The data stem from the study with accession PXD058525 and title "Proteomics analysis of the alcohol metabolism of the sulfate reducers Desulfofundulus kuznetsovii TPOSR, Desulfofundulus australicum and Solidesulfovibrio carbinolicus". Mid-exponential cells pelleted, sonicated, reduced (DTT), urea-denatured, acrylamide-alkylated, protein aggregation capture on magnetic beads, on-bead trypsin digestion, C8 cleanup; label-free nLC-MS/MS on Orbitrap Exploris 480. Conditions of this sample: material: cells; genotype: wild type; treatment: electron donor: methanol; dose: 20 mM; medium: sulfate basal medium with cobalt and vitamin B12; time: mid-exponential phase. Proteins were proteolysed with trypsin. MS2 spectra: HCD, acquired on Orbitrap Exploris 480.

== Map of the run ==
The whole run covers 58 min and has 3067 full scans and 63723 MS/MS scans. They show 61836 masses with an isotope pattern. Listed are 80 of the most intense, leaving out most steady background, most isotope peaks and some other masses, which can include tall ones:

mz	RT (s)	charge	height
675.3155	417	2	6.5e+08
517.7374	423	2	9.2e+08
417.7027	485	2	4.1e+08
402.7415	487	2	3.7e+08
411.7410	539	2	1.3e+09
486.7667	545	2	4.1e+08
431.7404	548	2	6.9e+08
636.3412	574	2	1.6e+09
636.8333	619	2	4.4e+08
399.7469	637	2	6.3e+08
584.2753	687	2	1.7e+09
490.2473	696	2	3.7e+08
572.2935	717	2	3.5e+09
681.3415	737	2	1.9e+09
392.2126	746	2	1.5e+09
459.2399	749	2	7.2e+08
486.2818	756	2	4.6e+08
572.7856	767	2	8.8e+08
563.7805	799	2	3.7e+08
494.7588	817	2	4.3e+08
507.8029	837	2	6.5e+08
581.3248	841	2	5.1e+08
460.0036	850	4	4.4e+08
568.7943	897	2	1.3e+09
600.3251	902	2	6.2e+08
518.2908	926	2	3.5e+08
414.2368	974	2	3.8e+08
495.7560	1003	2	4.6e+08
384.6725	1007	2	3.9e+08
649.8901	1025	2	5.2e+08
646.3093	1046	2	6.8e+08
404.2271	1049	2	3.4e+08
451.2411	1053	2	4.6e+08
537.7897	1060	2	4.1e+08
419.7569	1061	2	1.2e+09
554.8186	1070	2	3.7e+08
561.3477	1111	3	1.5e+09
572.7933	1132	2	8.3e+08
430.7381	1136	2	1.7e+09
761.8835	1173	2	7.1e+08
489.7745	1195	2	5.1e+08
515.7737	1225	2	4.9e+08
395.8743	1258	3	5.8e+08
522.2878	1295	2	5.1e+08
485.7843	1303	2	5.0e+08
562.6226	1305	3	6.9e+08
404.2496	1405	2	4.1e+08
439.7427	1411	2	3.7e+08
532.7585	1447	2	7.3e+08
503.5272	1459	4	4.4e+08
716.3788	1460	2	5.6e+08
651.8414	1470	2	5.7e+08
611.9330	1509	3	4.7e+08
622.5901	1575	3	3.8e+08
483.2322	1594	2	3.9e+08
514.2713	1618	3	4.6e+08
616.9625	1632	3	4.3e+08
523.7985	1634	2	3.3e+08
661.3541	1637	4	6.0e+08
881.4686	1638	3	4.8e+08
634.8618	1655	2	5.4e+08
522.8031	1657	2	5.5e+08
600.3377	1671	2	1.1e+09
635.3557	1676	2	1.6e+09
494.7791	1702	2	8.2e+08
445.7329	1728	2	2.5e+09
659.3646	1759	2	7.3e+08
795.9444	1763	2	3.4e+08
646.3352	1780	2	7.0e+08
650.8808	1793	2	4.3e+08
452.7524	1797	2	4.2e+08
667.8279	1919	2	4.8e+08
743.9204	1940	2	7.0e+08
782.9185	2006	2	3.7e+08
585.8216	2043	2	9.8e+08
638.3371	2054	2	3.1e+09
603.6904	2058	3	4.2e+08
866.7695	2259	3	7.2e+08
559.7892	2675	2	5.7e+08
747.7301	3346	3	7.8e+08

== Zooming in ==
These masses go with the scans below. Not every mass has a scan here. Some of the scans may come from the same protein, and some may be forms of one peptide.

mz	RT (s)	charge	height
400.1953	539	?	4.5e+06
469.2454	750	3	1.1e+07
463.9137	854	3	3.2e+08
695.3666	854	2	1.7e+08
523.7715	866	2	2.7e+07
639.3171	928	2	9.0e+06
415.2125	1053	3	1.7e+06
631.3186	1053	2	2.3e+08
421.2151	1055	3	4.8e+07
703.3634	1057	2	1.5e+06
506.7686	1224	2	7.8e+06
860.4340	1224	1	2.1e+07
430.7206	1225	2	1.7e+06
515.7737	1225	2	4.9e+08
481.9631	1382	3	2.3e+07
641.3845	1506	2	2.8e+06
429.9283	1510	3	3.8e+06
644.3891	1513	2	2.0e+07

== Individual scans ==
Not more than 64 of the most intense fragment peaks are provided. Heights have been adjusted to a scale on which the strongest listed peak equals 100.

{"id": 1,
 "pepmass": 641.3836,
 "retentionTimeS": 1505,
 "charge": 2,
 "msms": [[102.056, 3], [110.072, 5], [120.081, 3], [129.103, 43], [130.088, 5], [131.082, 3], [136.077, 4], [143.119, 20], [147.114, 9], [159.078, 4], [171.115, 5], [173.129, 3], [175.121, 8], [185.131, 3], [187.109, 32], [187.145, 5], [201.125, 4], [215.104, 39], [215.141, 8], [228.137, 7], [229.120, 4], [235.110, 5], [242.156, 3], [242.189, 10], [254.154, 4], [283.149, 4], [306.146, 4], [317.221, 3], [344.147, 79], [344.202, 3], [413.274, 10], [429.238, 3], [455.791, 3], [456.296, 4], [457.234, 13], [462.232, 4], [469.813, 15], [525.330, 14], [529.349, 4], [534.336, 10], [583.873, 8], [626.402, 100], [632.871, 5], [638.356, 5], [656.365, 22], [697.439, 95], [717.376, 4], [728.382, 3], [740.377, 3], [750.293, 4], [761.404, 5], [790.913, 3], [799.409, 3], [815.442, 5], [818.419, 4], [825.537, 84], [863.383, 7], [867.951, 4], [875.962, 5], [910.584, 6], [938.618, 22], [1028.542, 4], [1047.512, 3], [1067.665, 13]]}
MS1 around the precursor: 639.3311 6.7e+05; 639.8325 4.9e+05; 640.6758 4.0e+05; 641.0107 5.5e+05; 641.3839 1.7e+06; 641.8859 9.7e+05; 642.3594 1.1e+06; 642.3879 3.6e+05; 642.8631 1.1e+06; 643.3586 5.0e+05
Candidate sequences:
#1 N[Deamidated]VEIKAPGIIAR (99%)
Assignments: imm. E at 102.056, internal GI-CO at 143.119, internal GI at 171.115, y1 at 175.121, internal IA at 185.131, a2 at 187.109, internal VE-CO at 201.125, b2 at 215.104, internal VE at 229.120, internal IK at 242.189, b3 at 344.147, y8++ at 413.274, a4 at 429.238, b4 at 457.234, y9++ at 469.813, y10-H2O++ at 525.330, y5 at 529.349, y10++ at 534.336, y11++ at 583.873, y6 at 626.402, p-NH3++ at 632.871, b6-H2O at 638.356, b6 at 656.365, y7 at 697.439, y8 at 825.537, y9 at 938.618, y10 at 1067.665

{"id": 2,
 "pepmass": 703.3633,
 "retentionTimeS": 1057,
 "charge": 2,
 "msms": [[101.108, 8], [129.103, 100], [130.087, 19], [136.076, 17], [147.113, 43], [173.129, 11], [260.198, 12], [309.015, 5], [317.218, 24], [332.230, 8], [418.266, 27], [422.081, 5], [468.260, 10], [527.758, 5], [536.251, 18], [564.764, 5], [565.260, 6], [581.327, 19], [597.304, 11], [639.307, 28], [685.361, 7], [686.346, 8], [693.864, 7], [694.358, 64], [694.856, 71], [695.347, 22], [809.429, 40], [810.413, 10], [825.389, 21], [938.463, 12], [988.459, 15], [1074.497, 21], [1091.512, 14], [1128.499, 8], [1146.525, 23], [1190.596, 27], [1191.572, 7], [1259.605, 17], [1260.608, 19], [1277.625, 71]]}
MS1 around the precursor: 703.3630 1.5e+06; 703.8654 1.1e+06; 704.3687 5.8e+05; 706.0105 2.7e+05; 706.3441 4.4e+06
Candidate sequences:
#1 KSVH[Oxidation]EPMYTGLK (99%)
Assignments: a1 at 101.108, y1-H2O at 129.103, y1-NH3 at 130.087, imm. Y at 136.076, y1 at 147.113, y2 at 260.198, y3 at 317.218, y4 at 418.266, b4 at 468.260, b9-H2O++ at 536.251, b10-H2O++ at 564.764, b10-NH3++ at 565.260, y5 at 581.327, b5 at 597.304, y11++ at 639.307, b6 at 694.358, p-NH3++ at 694.856, y6-NH3 at 695.347, y7 at 809.429, b7 at 825.389, y8 at 938.463, b8 at 988.459, y9-NH3 at 1074.497, y9 at 1091.512, b10-H2O at 1128.499, b10 at 1146.525, y10 at 1190.596, b11 at 1259.605, y11-NH3 at 1260.608, y11 at 1277.625

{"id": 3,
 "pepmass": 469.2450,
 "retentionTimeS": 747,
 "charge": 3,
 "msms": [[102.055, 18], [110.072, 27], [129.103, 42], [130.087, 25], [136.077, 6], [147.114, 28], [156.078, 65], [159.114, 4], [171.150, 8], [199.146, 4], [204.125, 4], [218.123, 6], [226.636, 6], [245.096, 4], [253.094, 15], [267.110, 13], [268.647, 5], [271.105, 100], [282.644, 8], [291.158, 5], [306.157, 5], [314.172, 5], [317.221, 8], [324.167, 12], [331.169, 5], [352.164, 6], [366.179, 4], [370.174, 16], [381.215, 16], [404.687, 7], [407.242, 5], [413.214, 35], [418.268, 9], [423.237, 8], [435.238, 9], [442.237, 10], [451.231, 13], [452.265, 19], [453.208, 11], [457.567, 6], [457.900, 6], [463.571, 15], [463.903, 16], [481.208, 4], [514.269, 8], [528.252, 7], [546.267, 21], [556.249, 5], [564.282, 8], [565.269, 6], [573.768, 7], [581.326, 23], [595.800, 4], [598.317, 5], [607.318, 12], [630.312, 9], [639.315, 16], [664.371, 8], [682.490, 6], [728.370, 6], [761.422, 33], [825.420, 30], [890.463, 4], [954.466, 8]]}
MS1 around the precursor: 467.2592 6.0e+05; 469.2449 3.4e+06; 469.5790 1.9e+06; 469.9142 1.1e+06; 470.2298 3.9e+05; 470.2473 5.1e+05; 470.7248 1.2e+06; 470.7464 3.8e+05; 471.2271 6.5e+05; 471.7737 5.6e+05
Same neutral mass as scan 2, in a different charge state, but 5 min earlier. A modification may sit on another residue here, which would move the fragments between the two sites. Recurring here: scan 2's y1, y3, y4, y5 and y11++.
Candidate sequences:
#1 KSVHEPM[Oxidation]YTGLK (99%)
Assignments: imm. E at 102.055, imm. H at 110.072, y1-H2O at 129.103, y1-NH3 at 130.087, imm. Y at 136.077, y1 at 147.114, y3++ at 159.114, b4-NH3++ at 218.123, b4++ at 226.636, internal PM[Oxidation] at 245.096, internal HE at 267.110, b5-NH3++ at 282.644, b5++ at 291.158, internal SVH-H2O at 306.157, y3 at 317.221, internal SVH at 324.167, b6-NH3++ at 331.169, internal VHE at 366.179, y7-CH4SO++ at 381.215, b7-NH3++ at 404.687, y7++ at 413.214, y4 at 418.268, b4-NH3 at 435.238, b4 at 452.265, internal SVHE at 453.208, p-NH3+++ at 463.571, p-NH3+++ isotope at 463.903, y9-CH4SO++ at 514.269, y9++ at 546.267, b5-NH3 at 564.282, b10++ at 573.768, y5 at 581.326, y10++ at 595.800, y11-CH4SO++ at 607.318, b11++ at 630.312, y11++ at 639.315, y6-CH4SO at 664.371, y6 at 728.370, y7-CH4SO at 761.422, y7 at 825.420, y8-CH4SO at 890.463, y8 at 954.466

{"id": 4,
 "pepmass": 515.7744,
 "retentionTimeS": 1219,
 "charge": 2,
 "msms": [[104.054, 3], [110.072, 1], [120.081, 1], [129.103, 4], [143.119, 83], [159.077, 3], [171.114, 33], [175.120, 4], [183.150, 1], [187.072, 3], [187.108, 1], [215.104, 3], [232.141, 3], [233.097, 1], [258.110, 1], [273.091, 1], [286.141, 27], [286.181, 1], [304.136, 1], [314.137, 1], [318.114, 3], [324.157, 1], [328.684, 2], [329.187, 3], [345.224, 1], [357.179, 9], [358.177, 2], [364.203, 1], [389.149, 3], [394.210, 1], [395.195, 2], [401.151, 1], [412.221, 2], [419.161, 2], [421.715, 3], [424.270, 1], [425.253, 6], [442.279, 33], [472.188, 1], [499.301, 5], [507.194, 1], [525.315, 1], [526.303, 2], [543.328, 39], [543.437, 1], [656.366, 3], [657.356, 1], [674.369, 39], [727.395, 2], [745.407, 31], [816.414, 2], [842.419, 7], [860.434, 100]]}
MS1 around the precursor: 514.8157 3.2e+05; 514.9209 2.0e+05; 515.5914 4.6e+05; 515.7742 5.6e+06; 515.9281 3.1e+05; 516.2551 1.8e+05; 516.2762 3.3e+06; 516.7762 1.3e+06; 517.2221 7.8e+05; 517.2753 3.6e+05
Candidate sequences:
#1 AVDAMTPIGR (99%)
Assignments: imm. M at 104.054, a2 at 143.119, internal DA-CO at 159.077, b2 at 171.114, y1 at 175.120, internal DA at 187.072, internal VD-CO at 187.108, internal VD at 215.104, y2 at 232.141, internal MT at 233.097, b3 at 286.141, internal AMT at 304.136, internal DAM at 318.114, y6-H2O++ at 328.684, y3 at 345.224, b4 at 357.179, y7-H2O++ at 364.203, internal DAMT at 419.161, y8-H2O++ at 421.715, y4-H2O at 424.270, y4-NH3 at 425.253, y4 at 442.279, y5-H2O at 525.315, y5-NH3 at 526.303, y5 at 543.328, y6 at 674.369, y7-H2O at 727.395, y7 at 745.407, y8-H2O at 842.419, y8 at 860.434

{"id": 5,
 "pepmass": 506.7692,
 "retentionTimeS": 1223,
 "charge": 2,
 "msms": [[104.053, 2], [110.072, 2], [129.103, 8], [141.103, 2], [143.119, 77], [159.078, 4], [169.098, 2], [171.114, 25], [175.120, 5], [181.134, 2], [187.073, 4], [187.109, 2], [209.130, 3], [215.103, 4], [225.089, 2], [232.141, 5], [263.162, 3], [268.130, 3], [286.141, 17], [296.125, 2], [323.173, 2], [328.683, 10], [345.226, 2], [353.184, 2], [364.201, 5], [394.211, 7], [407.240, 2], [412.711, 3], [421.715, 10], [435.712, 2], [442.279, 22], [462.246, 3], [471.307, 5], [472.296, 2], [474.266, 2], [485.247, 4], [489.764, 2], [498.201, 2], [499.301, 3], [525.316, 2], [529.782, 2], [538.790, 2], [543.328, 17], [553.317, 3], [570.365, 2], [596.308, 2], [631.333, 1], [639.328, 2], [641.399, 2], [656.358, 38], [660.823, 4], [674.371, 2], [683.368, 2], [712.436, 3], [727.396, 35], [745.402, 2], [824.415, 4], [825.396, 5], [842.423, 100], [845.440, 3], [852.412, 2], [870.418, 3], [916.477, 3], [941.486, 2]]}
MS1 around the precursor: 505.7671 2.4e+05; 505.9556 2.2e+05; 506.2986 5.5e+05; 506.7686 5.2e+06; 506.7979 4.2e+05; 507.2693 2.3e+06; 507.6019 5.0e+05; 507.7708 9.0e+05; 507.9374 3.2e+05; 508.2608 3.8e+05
Candidate sequences: no reliable match

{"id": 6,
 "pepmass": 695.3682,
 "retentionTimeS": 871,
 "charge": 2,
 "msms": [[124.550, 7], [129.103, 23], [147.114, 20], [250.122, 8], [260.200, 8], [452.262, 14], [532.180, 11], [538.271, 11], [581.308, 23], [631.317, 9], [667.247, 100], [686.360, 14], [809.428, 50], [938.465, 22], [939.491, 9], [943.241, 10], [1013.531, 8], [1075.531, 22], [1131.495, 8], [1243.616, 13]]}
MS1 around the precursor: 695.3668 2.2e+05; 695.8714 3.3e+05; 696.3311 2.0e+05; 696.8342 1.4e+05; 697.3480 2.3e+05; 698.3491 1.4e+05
Compared with scan 2, the neutral mass is about 15.99 Da lighter. Shared peaks include that scan's y1, y2, y7 and y8. Shifted by that mass, divided by the ion's charge: that scan's b4 to 452.262, b5 to 581.308, b11 to 1243.616, y9 to 1075.531, y11++ to 631.317.
Candidate sequences:
#1 KSVHEPMYTGLK (99%)
Assignments: y1-H2O at 129.103, y1 at 147.114, y2 at 260.200, b4 at 452.262, y9++ at 538.271, b5 at 581.308, y11++ at 631.317, p-H2O++ at 686.360, y7 at 809.428, y8 at 938.465, y9 at 1075.531, b11 at 1243.616

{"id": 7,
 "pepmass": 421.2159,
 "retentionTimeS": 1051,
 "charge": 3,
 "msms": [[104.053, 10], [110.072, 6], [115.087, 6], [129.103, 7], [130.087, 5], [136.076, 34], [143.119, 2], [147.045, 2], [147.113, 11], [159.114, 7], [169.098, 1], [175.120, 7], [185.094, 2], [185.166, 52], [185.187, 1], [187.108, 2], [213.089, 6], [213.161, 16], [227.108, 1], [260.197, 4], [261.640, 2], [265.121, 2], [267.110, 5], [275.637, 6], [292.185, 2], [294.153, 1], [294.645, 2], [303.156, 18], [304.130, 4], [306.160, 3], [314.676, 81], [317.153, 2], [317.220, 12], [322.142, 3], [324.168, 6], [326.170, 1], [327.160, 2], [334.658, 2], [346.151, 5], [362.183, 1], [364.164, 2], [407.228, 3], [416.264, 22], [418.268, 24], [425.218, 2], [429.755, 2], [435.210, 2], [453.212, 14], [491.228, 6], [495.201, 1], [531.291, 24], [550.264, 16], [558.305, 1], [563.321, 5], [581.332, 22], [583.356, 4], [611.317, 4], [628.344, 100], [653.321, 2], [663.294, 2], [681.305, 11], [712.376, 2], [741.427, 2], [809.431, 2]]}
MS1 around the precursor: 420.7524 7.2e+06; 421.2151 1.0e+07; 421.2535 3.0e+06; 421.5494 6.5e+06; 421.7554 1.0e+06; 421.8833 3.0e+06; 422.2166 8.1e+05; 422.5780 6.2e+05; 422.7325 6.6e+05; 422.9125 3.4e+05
Against scan 6, the neutral mass is about 128.10 Da lighter. Recurring here: that scan's y1, y2 and y7. Moved by the same mass: scan 6's b4 to 324.168 (b3 here), b5 to 453.212 (b4 here).
Candidate sequences:
#1 SVHEPMYTGLK (99%)
Assignments: imm. M at 104.053, imm. H at 110.072, y1-H2O at 129.103, y1-NH3 at 130.087, imm. Y at 136.076, y1 at 147.113, y3++ at 159.114, b2-H2O at 169.098, b2 at 187.108, b4++ at 227.108, y2 at 260.197, b5++ at 275.637, internal YTG-H2O at 304.130, b3-H2O at 306.160, y3 at 317.220, internal YTG at 322.142, b3 at 324.168, internal HEP-H2O at 346.151, internal HEP at 364.164, y4 at 418.268, a4 at 425.218, b4 at 453.212, internal HEPM at 495.201, b5 at 550.264, y5-H2O at 563.321, y5 at 581.332, b6-H2O at 663.294, b6 at 681.305, y6 at 712.376, y7 at 809.431

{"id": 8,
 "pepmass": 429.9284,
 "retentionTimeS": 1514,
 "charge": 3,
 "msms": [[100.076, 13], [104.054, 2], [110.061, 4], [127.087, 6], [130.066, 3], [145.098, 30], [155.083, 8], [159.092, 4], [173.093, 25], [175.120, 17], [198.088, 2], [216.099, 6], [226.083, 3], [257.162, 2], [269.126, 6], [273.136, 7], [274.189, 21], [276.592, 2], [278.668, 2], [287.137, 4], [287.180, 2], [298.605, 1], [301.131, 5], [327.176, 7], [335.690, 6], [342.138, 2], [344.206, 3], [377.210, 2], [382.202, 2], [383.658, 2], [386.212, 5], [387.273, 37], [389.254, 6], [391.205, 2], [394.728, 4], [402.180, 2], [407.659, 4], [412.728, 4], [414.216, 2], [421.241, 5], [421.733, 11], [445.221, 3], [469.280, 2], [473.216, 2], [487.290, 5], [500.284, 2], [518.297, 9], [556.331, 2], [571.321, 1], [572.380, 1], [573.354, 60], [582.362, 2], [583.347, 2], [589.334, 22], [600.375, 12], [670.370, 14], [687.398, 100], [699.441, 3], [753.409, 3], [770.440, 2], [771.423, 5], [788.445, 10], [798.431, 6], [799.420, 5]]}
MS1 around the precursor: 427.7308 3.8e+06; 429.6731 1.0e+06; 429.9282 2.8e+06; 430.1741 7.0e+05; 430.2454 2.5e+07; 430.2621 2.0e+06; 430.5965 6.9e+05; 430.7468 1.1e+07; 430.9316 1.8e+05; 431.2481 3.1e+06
Candidate sequences:
#1 KSTVALVAETLR (99%)
Assignments: y1 at 175.120, y3 at 389.254, b5-H2O at 469.280, b5 at 487.290, y4-H2O at 500.284, y4 at 518.297, y5-H2O at 571.321, a6 at 572.380, b6-H2O at 582.362, b6-NH3 at 583.347, y5 at 589.334, b6 at 600.375, b7 at 699.441
Another precursor seems to contribute: ATNWLVR (2+), giving b2 at 173.093, y2 at 274.189, b3 at 287.137, y3 at 387.273, b4 at 473.216, y4 at 573.354, y5 at 687.398, y6 at 788.445

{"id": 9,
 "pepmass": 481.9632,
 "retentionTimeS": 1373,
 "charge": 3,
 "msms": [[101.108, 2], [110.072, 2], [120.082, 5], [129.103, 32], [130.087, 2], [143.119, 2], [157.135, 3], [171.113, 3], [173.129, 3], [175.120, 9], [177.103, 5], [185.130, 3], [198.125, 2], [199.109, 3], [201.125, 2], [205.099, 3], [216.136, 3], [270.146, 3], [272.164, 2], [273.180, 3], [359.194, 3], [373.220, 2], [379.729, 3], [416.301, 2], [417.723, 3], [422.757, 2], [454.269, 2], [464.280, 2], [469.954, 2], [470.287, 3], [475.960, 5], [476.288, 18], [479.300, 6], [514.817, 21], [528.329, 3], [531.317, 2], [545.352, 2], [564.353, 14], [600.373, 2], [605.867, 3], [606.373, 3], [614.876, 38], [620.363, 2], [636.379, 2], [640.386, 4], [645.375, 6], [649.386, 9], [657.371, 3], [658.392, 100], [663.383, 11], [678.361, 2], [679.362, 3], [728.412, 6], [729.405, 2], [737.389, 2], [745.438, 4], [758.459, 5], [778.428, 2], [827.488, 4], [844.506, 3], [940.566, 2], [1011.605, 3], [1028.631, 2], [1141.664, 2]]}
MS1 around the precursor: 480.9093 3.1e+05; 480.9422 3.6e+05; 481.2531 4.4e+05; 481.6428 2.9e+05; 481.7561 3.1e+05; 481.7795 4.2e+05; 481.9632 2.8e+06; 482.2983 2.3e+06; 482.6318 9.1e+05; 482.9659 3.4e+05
Relative to scan 8, the neutral mass is about 156.10 Da heavier. Recurring here: scan 8's b6 and y1. Shifted by that mass: scan 8's y3 to 545.352 (y4 here), y5 to 745.438 (y6 here).
Candidate sequences:
#1 KSTVALVAETLRR (99%)
Assignments: a1 at 101.108, internal VA-CO at 143.119, internal AL-CO at 157.135, internal VA at 171.113, internal TV-CO at 173.129, y1 at 175.120, internal AL at 185.130, b2-H2O at 198.125, b2-NH3 at 199.109, internal TV at 201.125, b2 at 216.136, internal TVA at 272.164, y4++ at 273.180, internal STVA at 359.194, y6++ at 373.220, y7++ at 422.757, y8-H2O++ at 470.287, p-H2O+++ at 475.960, p-NH3+++ at 476.288, y8++ at 479.300, y9++ at 514.817, y4-NH3 at 528.329, y4 at 545.352, y10++ at 564.353, b6 at 600.373, y11-H2O++ at 605.867, y11-H2O++ isotope at 606.373, y11++ at 614.876, y12-H2O++ at 649.386, y5-NH3 at 657.371, y12++ at 658.392, y6-NH3 at 728.412, y6 at 745.438, y7-NH3 at 827.488, y7 at 844.506, y8-NH3 at 940.566, y9-NH3 at 1011.605, y9 at 1028.631

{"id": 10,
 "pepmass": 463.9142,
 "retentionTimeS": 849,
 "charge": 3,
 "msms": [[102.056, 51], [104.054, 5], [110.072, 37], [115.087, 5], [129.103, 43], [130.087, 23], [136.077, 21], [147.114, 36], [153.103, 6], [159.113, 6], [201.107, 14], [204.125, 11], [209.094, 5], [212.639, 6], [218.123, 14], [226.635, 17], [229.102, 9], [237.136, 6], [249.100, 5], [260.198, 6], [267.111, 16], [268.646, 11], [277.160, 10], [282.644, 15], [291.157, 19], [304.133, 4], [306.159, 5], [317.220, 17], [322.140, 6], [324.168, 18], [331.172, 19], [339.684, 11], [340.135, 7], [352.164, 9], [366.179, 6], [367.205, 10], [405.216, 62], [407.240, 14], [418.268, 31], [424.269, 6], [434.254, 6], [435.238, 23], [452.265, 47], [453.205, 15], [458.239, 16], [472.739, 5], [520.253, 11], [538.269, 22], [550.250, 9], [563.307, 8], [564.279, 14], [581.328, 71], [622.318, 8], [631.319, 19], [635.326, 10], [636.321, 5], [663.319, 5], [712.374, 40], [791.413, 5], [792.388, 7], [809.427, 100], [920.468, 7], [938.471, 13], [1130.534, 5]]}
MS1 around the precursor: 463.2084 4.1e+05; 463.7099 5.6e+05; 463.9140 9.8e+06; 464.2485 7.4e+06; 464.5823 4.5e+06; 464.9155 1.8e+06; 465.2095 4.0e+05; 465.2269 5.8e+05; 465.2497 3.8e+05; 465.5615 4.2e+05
Same neutral mass as scan 6, at another charge and at about the same time. Recurring here: scan 6's b4, y1, y2, y7, y8, y9++ and y11++.
Candidate sequences:
#1 KSVHEPMYTGLK (99%)
Assignments: imm. E at 102.056, imm. M at 104.054, imm. H at 110.072, y1-H2O at 129.103, y1-NH3 at 130.087, imm. Y at 136.077, y1 at 147.114, y3++ at 159.113, internal PM-CO at 201.107, b4-NH3++ at 218.123, b4++ at 226.635, internal PM at 229.102, internal VH at 237.136, internal HE-H2O at 249.100, y2 at 260.198, internal HE at 267.111, b5-NH3++ at 282.644, b5++ at 291.157, internal YTG-H2O at 304.133, internal SVH-H2O at 306.159, y3 at 317.220, internal YTG at 322.140, internal SVH at 324.168, b6-NH3++ at 331.172, b6++ at 339.684, internal VHE at 366.179, y7++ at 405.216, y4 at 418.268, a4 at 424.269, b4-H2O at 434.254, b4-NH3 at 435.238, b4 at 452.265, p-NH3+++ at 458.239, y9++ at 538.269, b5-NH3 at 564.279, y5 at 581.328, b11++ at 622.318, y11++ at 631.319, internal PMYTGL at 663.319, y6 at 712.374, y7-H2O at 791.413, y7 at 809.427, y8-H2O at 920.468, y8 at 938.471, b10 at 1130.534

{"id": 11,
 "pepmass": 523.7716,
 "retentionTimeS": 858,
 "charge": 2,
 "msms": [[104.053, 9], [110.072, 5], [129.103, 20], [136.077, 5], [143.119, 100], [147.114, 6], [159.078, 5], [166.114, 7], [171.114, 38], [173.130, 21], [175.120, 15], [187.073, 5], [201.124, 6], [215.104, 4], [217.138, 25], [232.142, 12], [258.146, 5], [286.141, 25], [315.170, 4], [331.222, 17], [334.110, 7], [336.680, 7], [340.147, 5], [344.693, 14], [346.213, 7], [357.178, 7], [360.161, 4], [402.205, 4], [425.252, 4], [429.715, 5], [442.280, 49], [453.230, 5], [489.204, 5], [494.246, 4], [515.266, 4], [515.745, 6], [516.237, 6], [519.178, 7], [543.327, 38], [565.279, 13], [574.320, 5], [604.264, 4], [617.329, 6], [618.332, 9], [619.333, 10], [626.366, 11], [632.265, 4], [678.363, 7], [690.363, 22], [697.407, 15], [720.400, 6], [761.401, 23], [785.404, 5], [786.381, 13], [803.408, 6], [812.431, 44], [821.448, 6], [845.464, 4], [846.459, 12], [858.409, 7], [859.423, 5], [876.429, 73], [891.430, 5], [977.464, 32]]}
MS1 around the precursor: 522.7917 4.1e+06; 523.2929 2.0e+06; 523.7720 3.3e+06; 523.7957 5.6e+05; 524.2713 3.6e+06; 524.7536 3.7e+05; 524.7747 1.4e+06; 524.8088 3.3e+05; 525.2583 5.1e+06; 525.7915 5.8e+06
Relative to scan 4, the neutral mass is about 15.99 Da heavier. Recurring here: scan 4's b2, b3, b4, y1, y2, y4 and y5. Moved by the same mass: scan 4's y6 to 690.363, y7 to 761.401, y8 to 876.429.
Candidate sequences:
#1 AVDAM[Oxidation]TPIGR (99%)
Assignments: imm. M at 104.053, a2 at 143.119, internal DA-CO at 159.078, b2 at 171.114, y1 at 175.120, internal DA at 187.073, internal VD at 215.104, y2 at 232.142, a3 at 258.146, b3 at 286.141, internal DAM[Oxidation] at 334.110, y6-H2O++ at 336.680, b4 at 357.178, y4-NH3 at 425.252, y8-H2O++ at 429.715, y4 at 442.280, y5 at 543.327, y6-CH4SO at 626.366, y6 at 690.363, y7-CH4SO at 697.407, y7 at 761.401, y8-CH4SO at 812.431, y8 at 876.429

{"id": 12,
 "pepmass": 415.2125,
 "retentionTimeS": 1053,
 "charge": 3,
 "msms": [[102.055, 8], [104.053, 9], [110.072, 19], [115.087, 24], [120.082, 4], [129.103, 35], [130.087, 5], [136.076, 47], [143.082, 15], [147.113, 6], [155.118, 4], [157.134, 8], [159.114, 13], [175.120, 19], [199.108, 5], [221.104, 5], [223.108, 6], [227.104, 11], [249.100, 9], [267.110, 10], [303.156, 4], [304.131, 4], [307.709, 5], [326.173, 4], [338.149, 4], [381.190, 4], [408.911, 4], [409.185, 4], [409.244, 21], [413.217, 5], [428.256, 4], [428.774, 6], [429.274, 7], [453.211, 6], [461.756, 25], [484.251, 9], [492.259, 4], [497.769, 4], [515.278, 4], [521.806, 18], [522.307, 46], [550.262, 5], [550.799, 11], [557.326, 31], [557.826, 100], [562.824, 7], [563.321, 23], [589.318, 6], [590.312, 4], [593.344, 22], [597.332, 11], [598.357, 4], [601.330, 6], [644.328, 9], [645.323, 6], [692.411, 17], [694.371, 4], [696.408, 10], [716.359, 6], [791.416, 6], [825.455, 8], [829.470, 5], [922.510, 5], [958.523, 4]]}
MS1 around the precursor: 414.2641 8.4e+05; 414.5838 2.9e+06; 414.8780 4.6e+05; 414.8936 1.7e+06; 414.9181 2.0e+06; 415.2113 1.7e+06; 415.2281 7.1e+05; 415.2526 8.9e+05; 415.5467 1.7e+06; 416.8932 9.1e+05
Compared with scan 7, the neutral mass is about 18.01 Da lighter. Shared peaks include scan 7's b4, b5, y1 and y3++. Moved by the same mass: that scan's y5 to 563.321, y7 to 791.416.
Candidate sequences:
#1 SVHEPMYT[Dehydrated]GLK (60%)
Assignments: imm. E at 102.055, imm. M at 104.053, imm. H at 110.072, y1-H2O at 129.103, y1-NH3 at 130.087, imm. Y at 136.076, y1 at 147.113, y3++ at 159.114, b4 at 453.211, b5 at 550.262, y5 at 563.321, y7 at 791.416

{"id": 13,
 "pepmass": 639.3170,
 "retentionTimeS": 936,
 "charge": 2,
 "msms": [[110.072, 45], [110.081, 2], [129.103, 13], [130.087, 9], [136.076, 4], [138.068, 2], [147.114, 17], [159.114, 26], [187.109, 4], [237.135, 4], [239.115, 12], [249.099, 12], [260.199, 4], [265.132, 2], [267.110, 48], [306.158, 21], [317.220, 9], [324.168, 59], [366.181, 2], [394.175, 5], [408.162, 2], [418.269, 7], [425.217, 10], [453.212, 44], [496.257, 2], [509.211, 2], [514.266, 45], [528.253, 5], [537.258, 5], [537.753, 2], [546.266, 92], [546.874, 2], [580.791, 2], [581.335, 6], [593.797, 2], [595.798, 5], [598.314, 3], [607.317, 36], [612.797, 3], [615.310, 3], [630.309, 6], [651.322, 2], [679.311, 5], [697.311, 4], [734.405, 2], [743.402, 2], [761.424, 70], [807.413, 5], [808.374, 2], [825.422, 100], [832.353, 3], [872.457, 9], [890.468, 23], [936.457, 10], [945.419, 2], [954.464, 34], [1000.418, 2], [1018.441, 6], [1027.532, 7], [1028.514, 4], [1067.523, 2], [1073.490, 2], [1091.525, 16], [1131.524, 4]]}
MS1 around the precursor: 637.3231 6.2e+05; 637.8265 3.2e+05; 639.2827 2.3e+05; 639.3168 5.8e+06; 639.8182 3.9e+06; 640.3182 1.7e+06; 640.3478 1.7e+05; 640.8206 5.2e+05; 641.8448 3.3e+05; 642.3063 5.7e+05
Compared with scan 7, this peptide measures about 15.99 Da heavier. Recurring here: that scan's b2, b3, b4, y1, y2, y3, y4 and y5. Moved by the same mass: that scan's y7 to 825.422.
Candidate sequences:
#1 SVHEPM[Oxidation]YTGLK (99%)
Assignments: imm. H at 110.072, y1-H2O at 129.103, y1-NH3 at 130.087, imm. Y at 136.076, y1 at 147.114, a2 at 159.114, b2 at 187.109, internal VH at 237.135, internal HE-CO at 239.115, internal HE-H2O at 249.099, y2 at 260.199, internal HE at 267.110, b3-H2O at 306.158, y3 at 317.220, b3 at 324.168, internal VHE at 366.181, internal PM[Oxidation]Y at 408.162, y4 at 418.269, a4 at 425.217, b4 at 453.212, internal PM[Oxidation]YT at 509.211, y9-CH4SO++ at 514.266, y9-H2O++ at 537.258, y9-NH3++ at 537.753, y9++ at 546.266, y5 at 581.335, y10++ at 595.798, p-CH4SO++ at 607.317, p-H2O++ at 630.309, y7-CH4SO at 761.424, y7-H2O at 807.413, y7 at 825.422, y8-CH4SO at 890.468, y8-H2O at 936.457, y8 at 954.464, b9-H2O at 1000.418, b9 at 1018.441, y9-CH4SO at 1027.532, b10-CH4SO at 1067.523, y9 at 1091.525, b10 at 1131.524

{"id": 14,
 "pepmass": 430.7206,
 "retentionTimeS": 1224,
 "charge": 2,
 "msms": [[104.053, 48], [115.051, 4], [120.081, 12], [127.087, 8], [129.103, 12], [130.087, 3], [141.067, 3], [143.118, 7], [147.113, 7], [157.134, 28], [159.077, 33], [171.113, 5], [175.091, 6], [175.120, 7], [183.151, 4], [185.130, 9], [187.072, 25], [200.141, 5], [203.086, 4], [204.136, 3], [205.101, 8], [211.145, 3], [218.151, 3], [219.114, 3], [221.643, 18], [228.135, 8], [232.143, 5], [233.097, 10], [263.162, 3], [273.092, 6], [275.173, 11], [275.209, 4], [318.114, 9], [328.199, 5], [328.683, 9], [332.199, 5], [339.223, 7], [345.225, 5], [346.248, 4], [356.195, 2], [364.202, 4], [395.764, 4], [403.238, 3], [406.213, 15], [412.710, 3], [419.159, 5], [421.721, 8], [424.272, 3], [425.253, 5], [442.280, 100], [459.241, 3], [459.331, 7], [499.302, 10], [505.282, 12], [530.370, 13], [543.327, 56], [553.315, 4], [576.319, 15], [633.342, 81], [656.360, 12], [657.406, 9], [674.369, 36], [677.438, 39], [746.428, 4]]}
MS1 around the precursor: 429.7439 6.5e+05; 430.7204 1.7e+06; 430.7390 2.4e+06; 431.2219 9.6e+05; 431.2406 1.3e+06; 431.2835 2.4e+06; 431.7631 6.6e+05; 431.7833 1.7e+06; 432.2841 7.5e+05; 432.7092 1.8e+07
Compared with scan 4, the neutral mass is about 170.11 Da lighter. The two peak together, so the shorter may have broken off the longer in the ion source. The peaks in common include scan 4's y1, y2, y3, y4, y5 and y6. Moved by the same mass: scan 4's b4 to 187.072 (b2 here).
Candidate sequences:
#1 DAMTPIGR (99%)
Assignments: imm. M at 104.053, internal IG-CO at 143.118, a2 at 159.077, internal IG at 171.113, internal AM-CO at 175.091, y1 at 175.120, internal PI-CO at 183.151, b2 at 187.072, internal AM at 203.086, internal MT-CO at 205.101, internal PI at 211.145, y4++ at 221.643, y2 at 232.143, internal MT at 233.097, y5-H2O++ at 263.162, b3 at 318.114, y3-NH3 at 328.199, y6-H2O++ at 328.683, y3 at 345.225, y7-H2O++ at 364.202, b4 at 419.159, y4-H2O at 424.272, y4-NH3 at 425.253, y4 at 442.280, y5 at 543.327, y6-H2O at 656.360, y6 at 674.369

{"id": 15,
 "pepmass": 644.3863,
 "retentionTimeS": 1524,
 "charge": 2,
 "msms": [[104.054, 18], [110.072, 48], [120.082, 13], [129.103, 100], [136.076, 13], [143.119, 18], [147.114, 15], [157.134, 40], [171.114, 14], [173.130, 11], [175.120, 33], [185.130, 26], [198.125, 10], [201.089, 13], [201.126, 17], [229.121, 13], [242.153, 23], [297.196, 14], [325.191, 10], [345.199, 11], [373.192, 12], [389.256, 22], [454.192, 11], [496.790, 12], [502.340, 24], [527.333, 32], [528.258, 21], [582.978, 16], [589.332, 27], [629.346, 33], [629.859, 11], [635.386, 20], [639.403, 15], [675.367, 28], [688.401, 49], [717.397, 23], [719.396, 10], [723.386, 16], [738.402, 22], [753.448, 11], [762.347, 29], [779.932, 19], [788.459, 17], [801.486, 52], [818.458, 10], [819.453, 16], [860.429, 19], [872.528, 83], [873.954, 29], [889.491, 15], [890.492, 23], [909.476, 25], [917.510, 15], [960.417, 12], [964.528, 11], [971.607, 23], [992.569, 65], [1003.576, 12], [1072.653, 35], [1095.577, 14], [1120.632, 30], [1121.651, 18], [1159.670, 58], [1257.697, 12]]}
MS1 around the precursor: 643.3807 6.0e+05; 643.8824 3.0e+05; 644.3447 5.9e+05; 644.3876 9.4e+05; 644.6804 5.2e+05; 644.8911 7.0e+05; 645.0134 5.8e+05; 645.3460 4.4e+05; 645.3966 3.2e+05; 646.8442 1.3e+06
The same neutral mass as scan 8, at another charge and at about the same time. Recurring here: scan 8's y1, y3 and y5.
Candidate sequences:
#1 KSTVALVAETLR (99%)
Assignments: y1 at 175.120, b2-H2O at 198.125, y3 at 389.256, y5 at 589.332, p-H2O++ at 635.386, y6 at 688.401, b8-NH3 at 753.448, y7 at 801.486, y8 at 872.528, y9 at 971.607, y10 at 1072.653, y11 at 1159.670
Another precursor seems to contribute: LAGMIGMHGAPAANHLLTR (3+), giving b2 at 185.130, b3 at 242.153, b4 at 373.192, y4 at 502.340, y9 at 992.569, y11 at 1120.632

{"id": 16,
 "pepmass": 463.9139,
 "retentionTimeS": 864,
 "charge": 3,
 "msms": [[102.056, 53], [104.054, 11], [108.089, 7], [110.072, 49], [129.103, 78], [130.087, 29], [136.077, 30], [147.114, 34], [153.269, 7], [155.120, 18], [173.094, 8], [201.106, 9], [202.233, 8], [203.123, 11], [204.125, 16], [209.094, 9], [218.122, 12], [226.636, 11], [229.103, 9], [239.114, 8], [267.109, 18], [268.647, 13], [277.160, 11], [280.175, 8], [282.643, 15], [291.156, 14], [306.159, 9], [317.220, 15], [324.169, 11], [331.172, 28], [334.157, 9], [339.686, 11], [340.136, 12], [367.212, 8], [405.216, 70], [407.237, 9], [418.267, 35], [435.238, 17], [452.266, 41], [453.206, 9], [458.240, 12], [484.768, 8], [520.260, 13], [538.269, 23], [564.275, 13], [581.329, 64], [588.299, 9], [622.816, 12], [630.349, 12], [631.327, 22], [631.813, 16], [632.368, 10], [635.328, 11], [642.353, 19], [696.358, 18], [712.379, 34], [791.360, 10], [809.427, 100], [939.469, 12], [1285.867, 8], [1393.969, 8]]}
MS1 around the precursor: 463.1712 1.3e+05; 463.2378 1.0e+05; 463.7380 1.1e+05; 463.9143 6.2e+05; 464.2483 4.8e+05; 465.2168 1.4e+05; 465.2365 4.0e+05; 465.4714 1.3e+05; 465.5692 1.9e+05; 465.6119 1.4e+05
Same precursor as scan 10 and at about the same time. Shared peaks include that scan's y3, y4, y5, y6, y7, y7++, y9++ and y11++.
Candidate sequences:
#1 KSVHEPMYTGLK (99%)
Assignments: imm. E at 102.056, imm. M at 104.054, imm. H at 110.072, y1-H2O at 129.103, y1-NH3 at 130.087, imm. Y at 136.077, y1 at 147.114, internal PM-CO at 201.106, b4-NH3++ at 218.122, b4++ at 226.636, internal PM at 229.103, internal HE-CO at 239.114, internal HE at 267.109, b5-NH3++ at 282.643, b5++ at 291.156, internal SVH-H2O at 306.159, y3 at 317.220, internal SVH at 324.169, b6-NH3++ at 331.172, b6++ at 339.686, y7++ at 405.216, y4 at 418.267, b4-NH3 at 435.238, b4 at 452.266, p-NH3+++ at 458.240, y9++ at 538.269, b5-NH3 at 564.275, y5 at 581.329, y11-NH3++ at 622.816, y11++ at 631.327, y6 at 712.379, y7 at 809.427

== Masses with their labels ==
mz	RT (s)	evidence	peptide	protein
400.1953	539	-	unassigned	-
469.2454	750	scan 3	KSVHEPM[Oxidation]YTGLK	atpA
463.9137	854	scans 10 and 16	KSVHEPMYTGLK	atpA
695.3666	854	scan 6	KSVHEPMYTGLK	atpA
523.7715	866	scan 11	AVDAM[Oxidation]TPIGR	atpA
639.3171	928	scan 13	SVHEPM[Oxidation]YTGLK	atpA
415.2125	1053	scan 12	SVHEPMYT[Dehydrated]GLK (uncertain)	atpA, if the peptide is right
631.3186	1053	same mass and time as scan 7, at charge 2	SVHEPMYTGLK	atpA
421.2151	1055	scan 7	SVHEPMYTGLK	atpA
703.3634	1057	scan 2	KSVH[Oxidation]EPMYTGLK	atpA
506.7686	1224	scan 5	unassigned	-
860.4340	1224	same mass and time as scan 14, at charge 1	DAMTPIGR	atpA
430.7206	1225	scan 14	DAMTPIGR	atpA
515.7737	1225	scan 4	AVDAMTPIGR	atpA
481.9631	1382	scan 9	KSTVALVAETLRR	atpA
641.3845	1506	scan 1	N[Deamidated]VEIKAPGIIAR	atpA
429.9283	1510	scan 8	KSTVALVAETLR	atpA
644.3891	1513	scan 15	KSTVALVAETLR	atpA

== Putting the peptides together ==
- Scans 1, 2, 3, 4, 6, 7, 8, 9, 10, 11, 13, 14, 15 and 16: 7 peptides of ATP synthase subunit alpha (atpA, A0A4P6HP40, Solidesulfovibrio carbinolicus). These scans cover residues 128-161 and 202-214 of its 502 residues. Scan 12 may belong here too.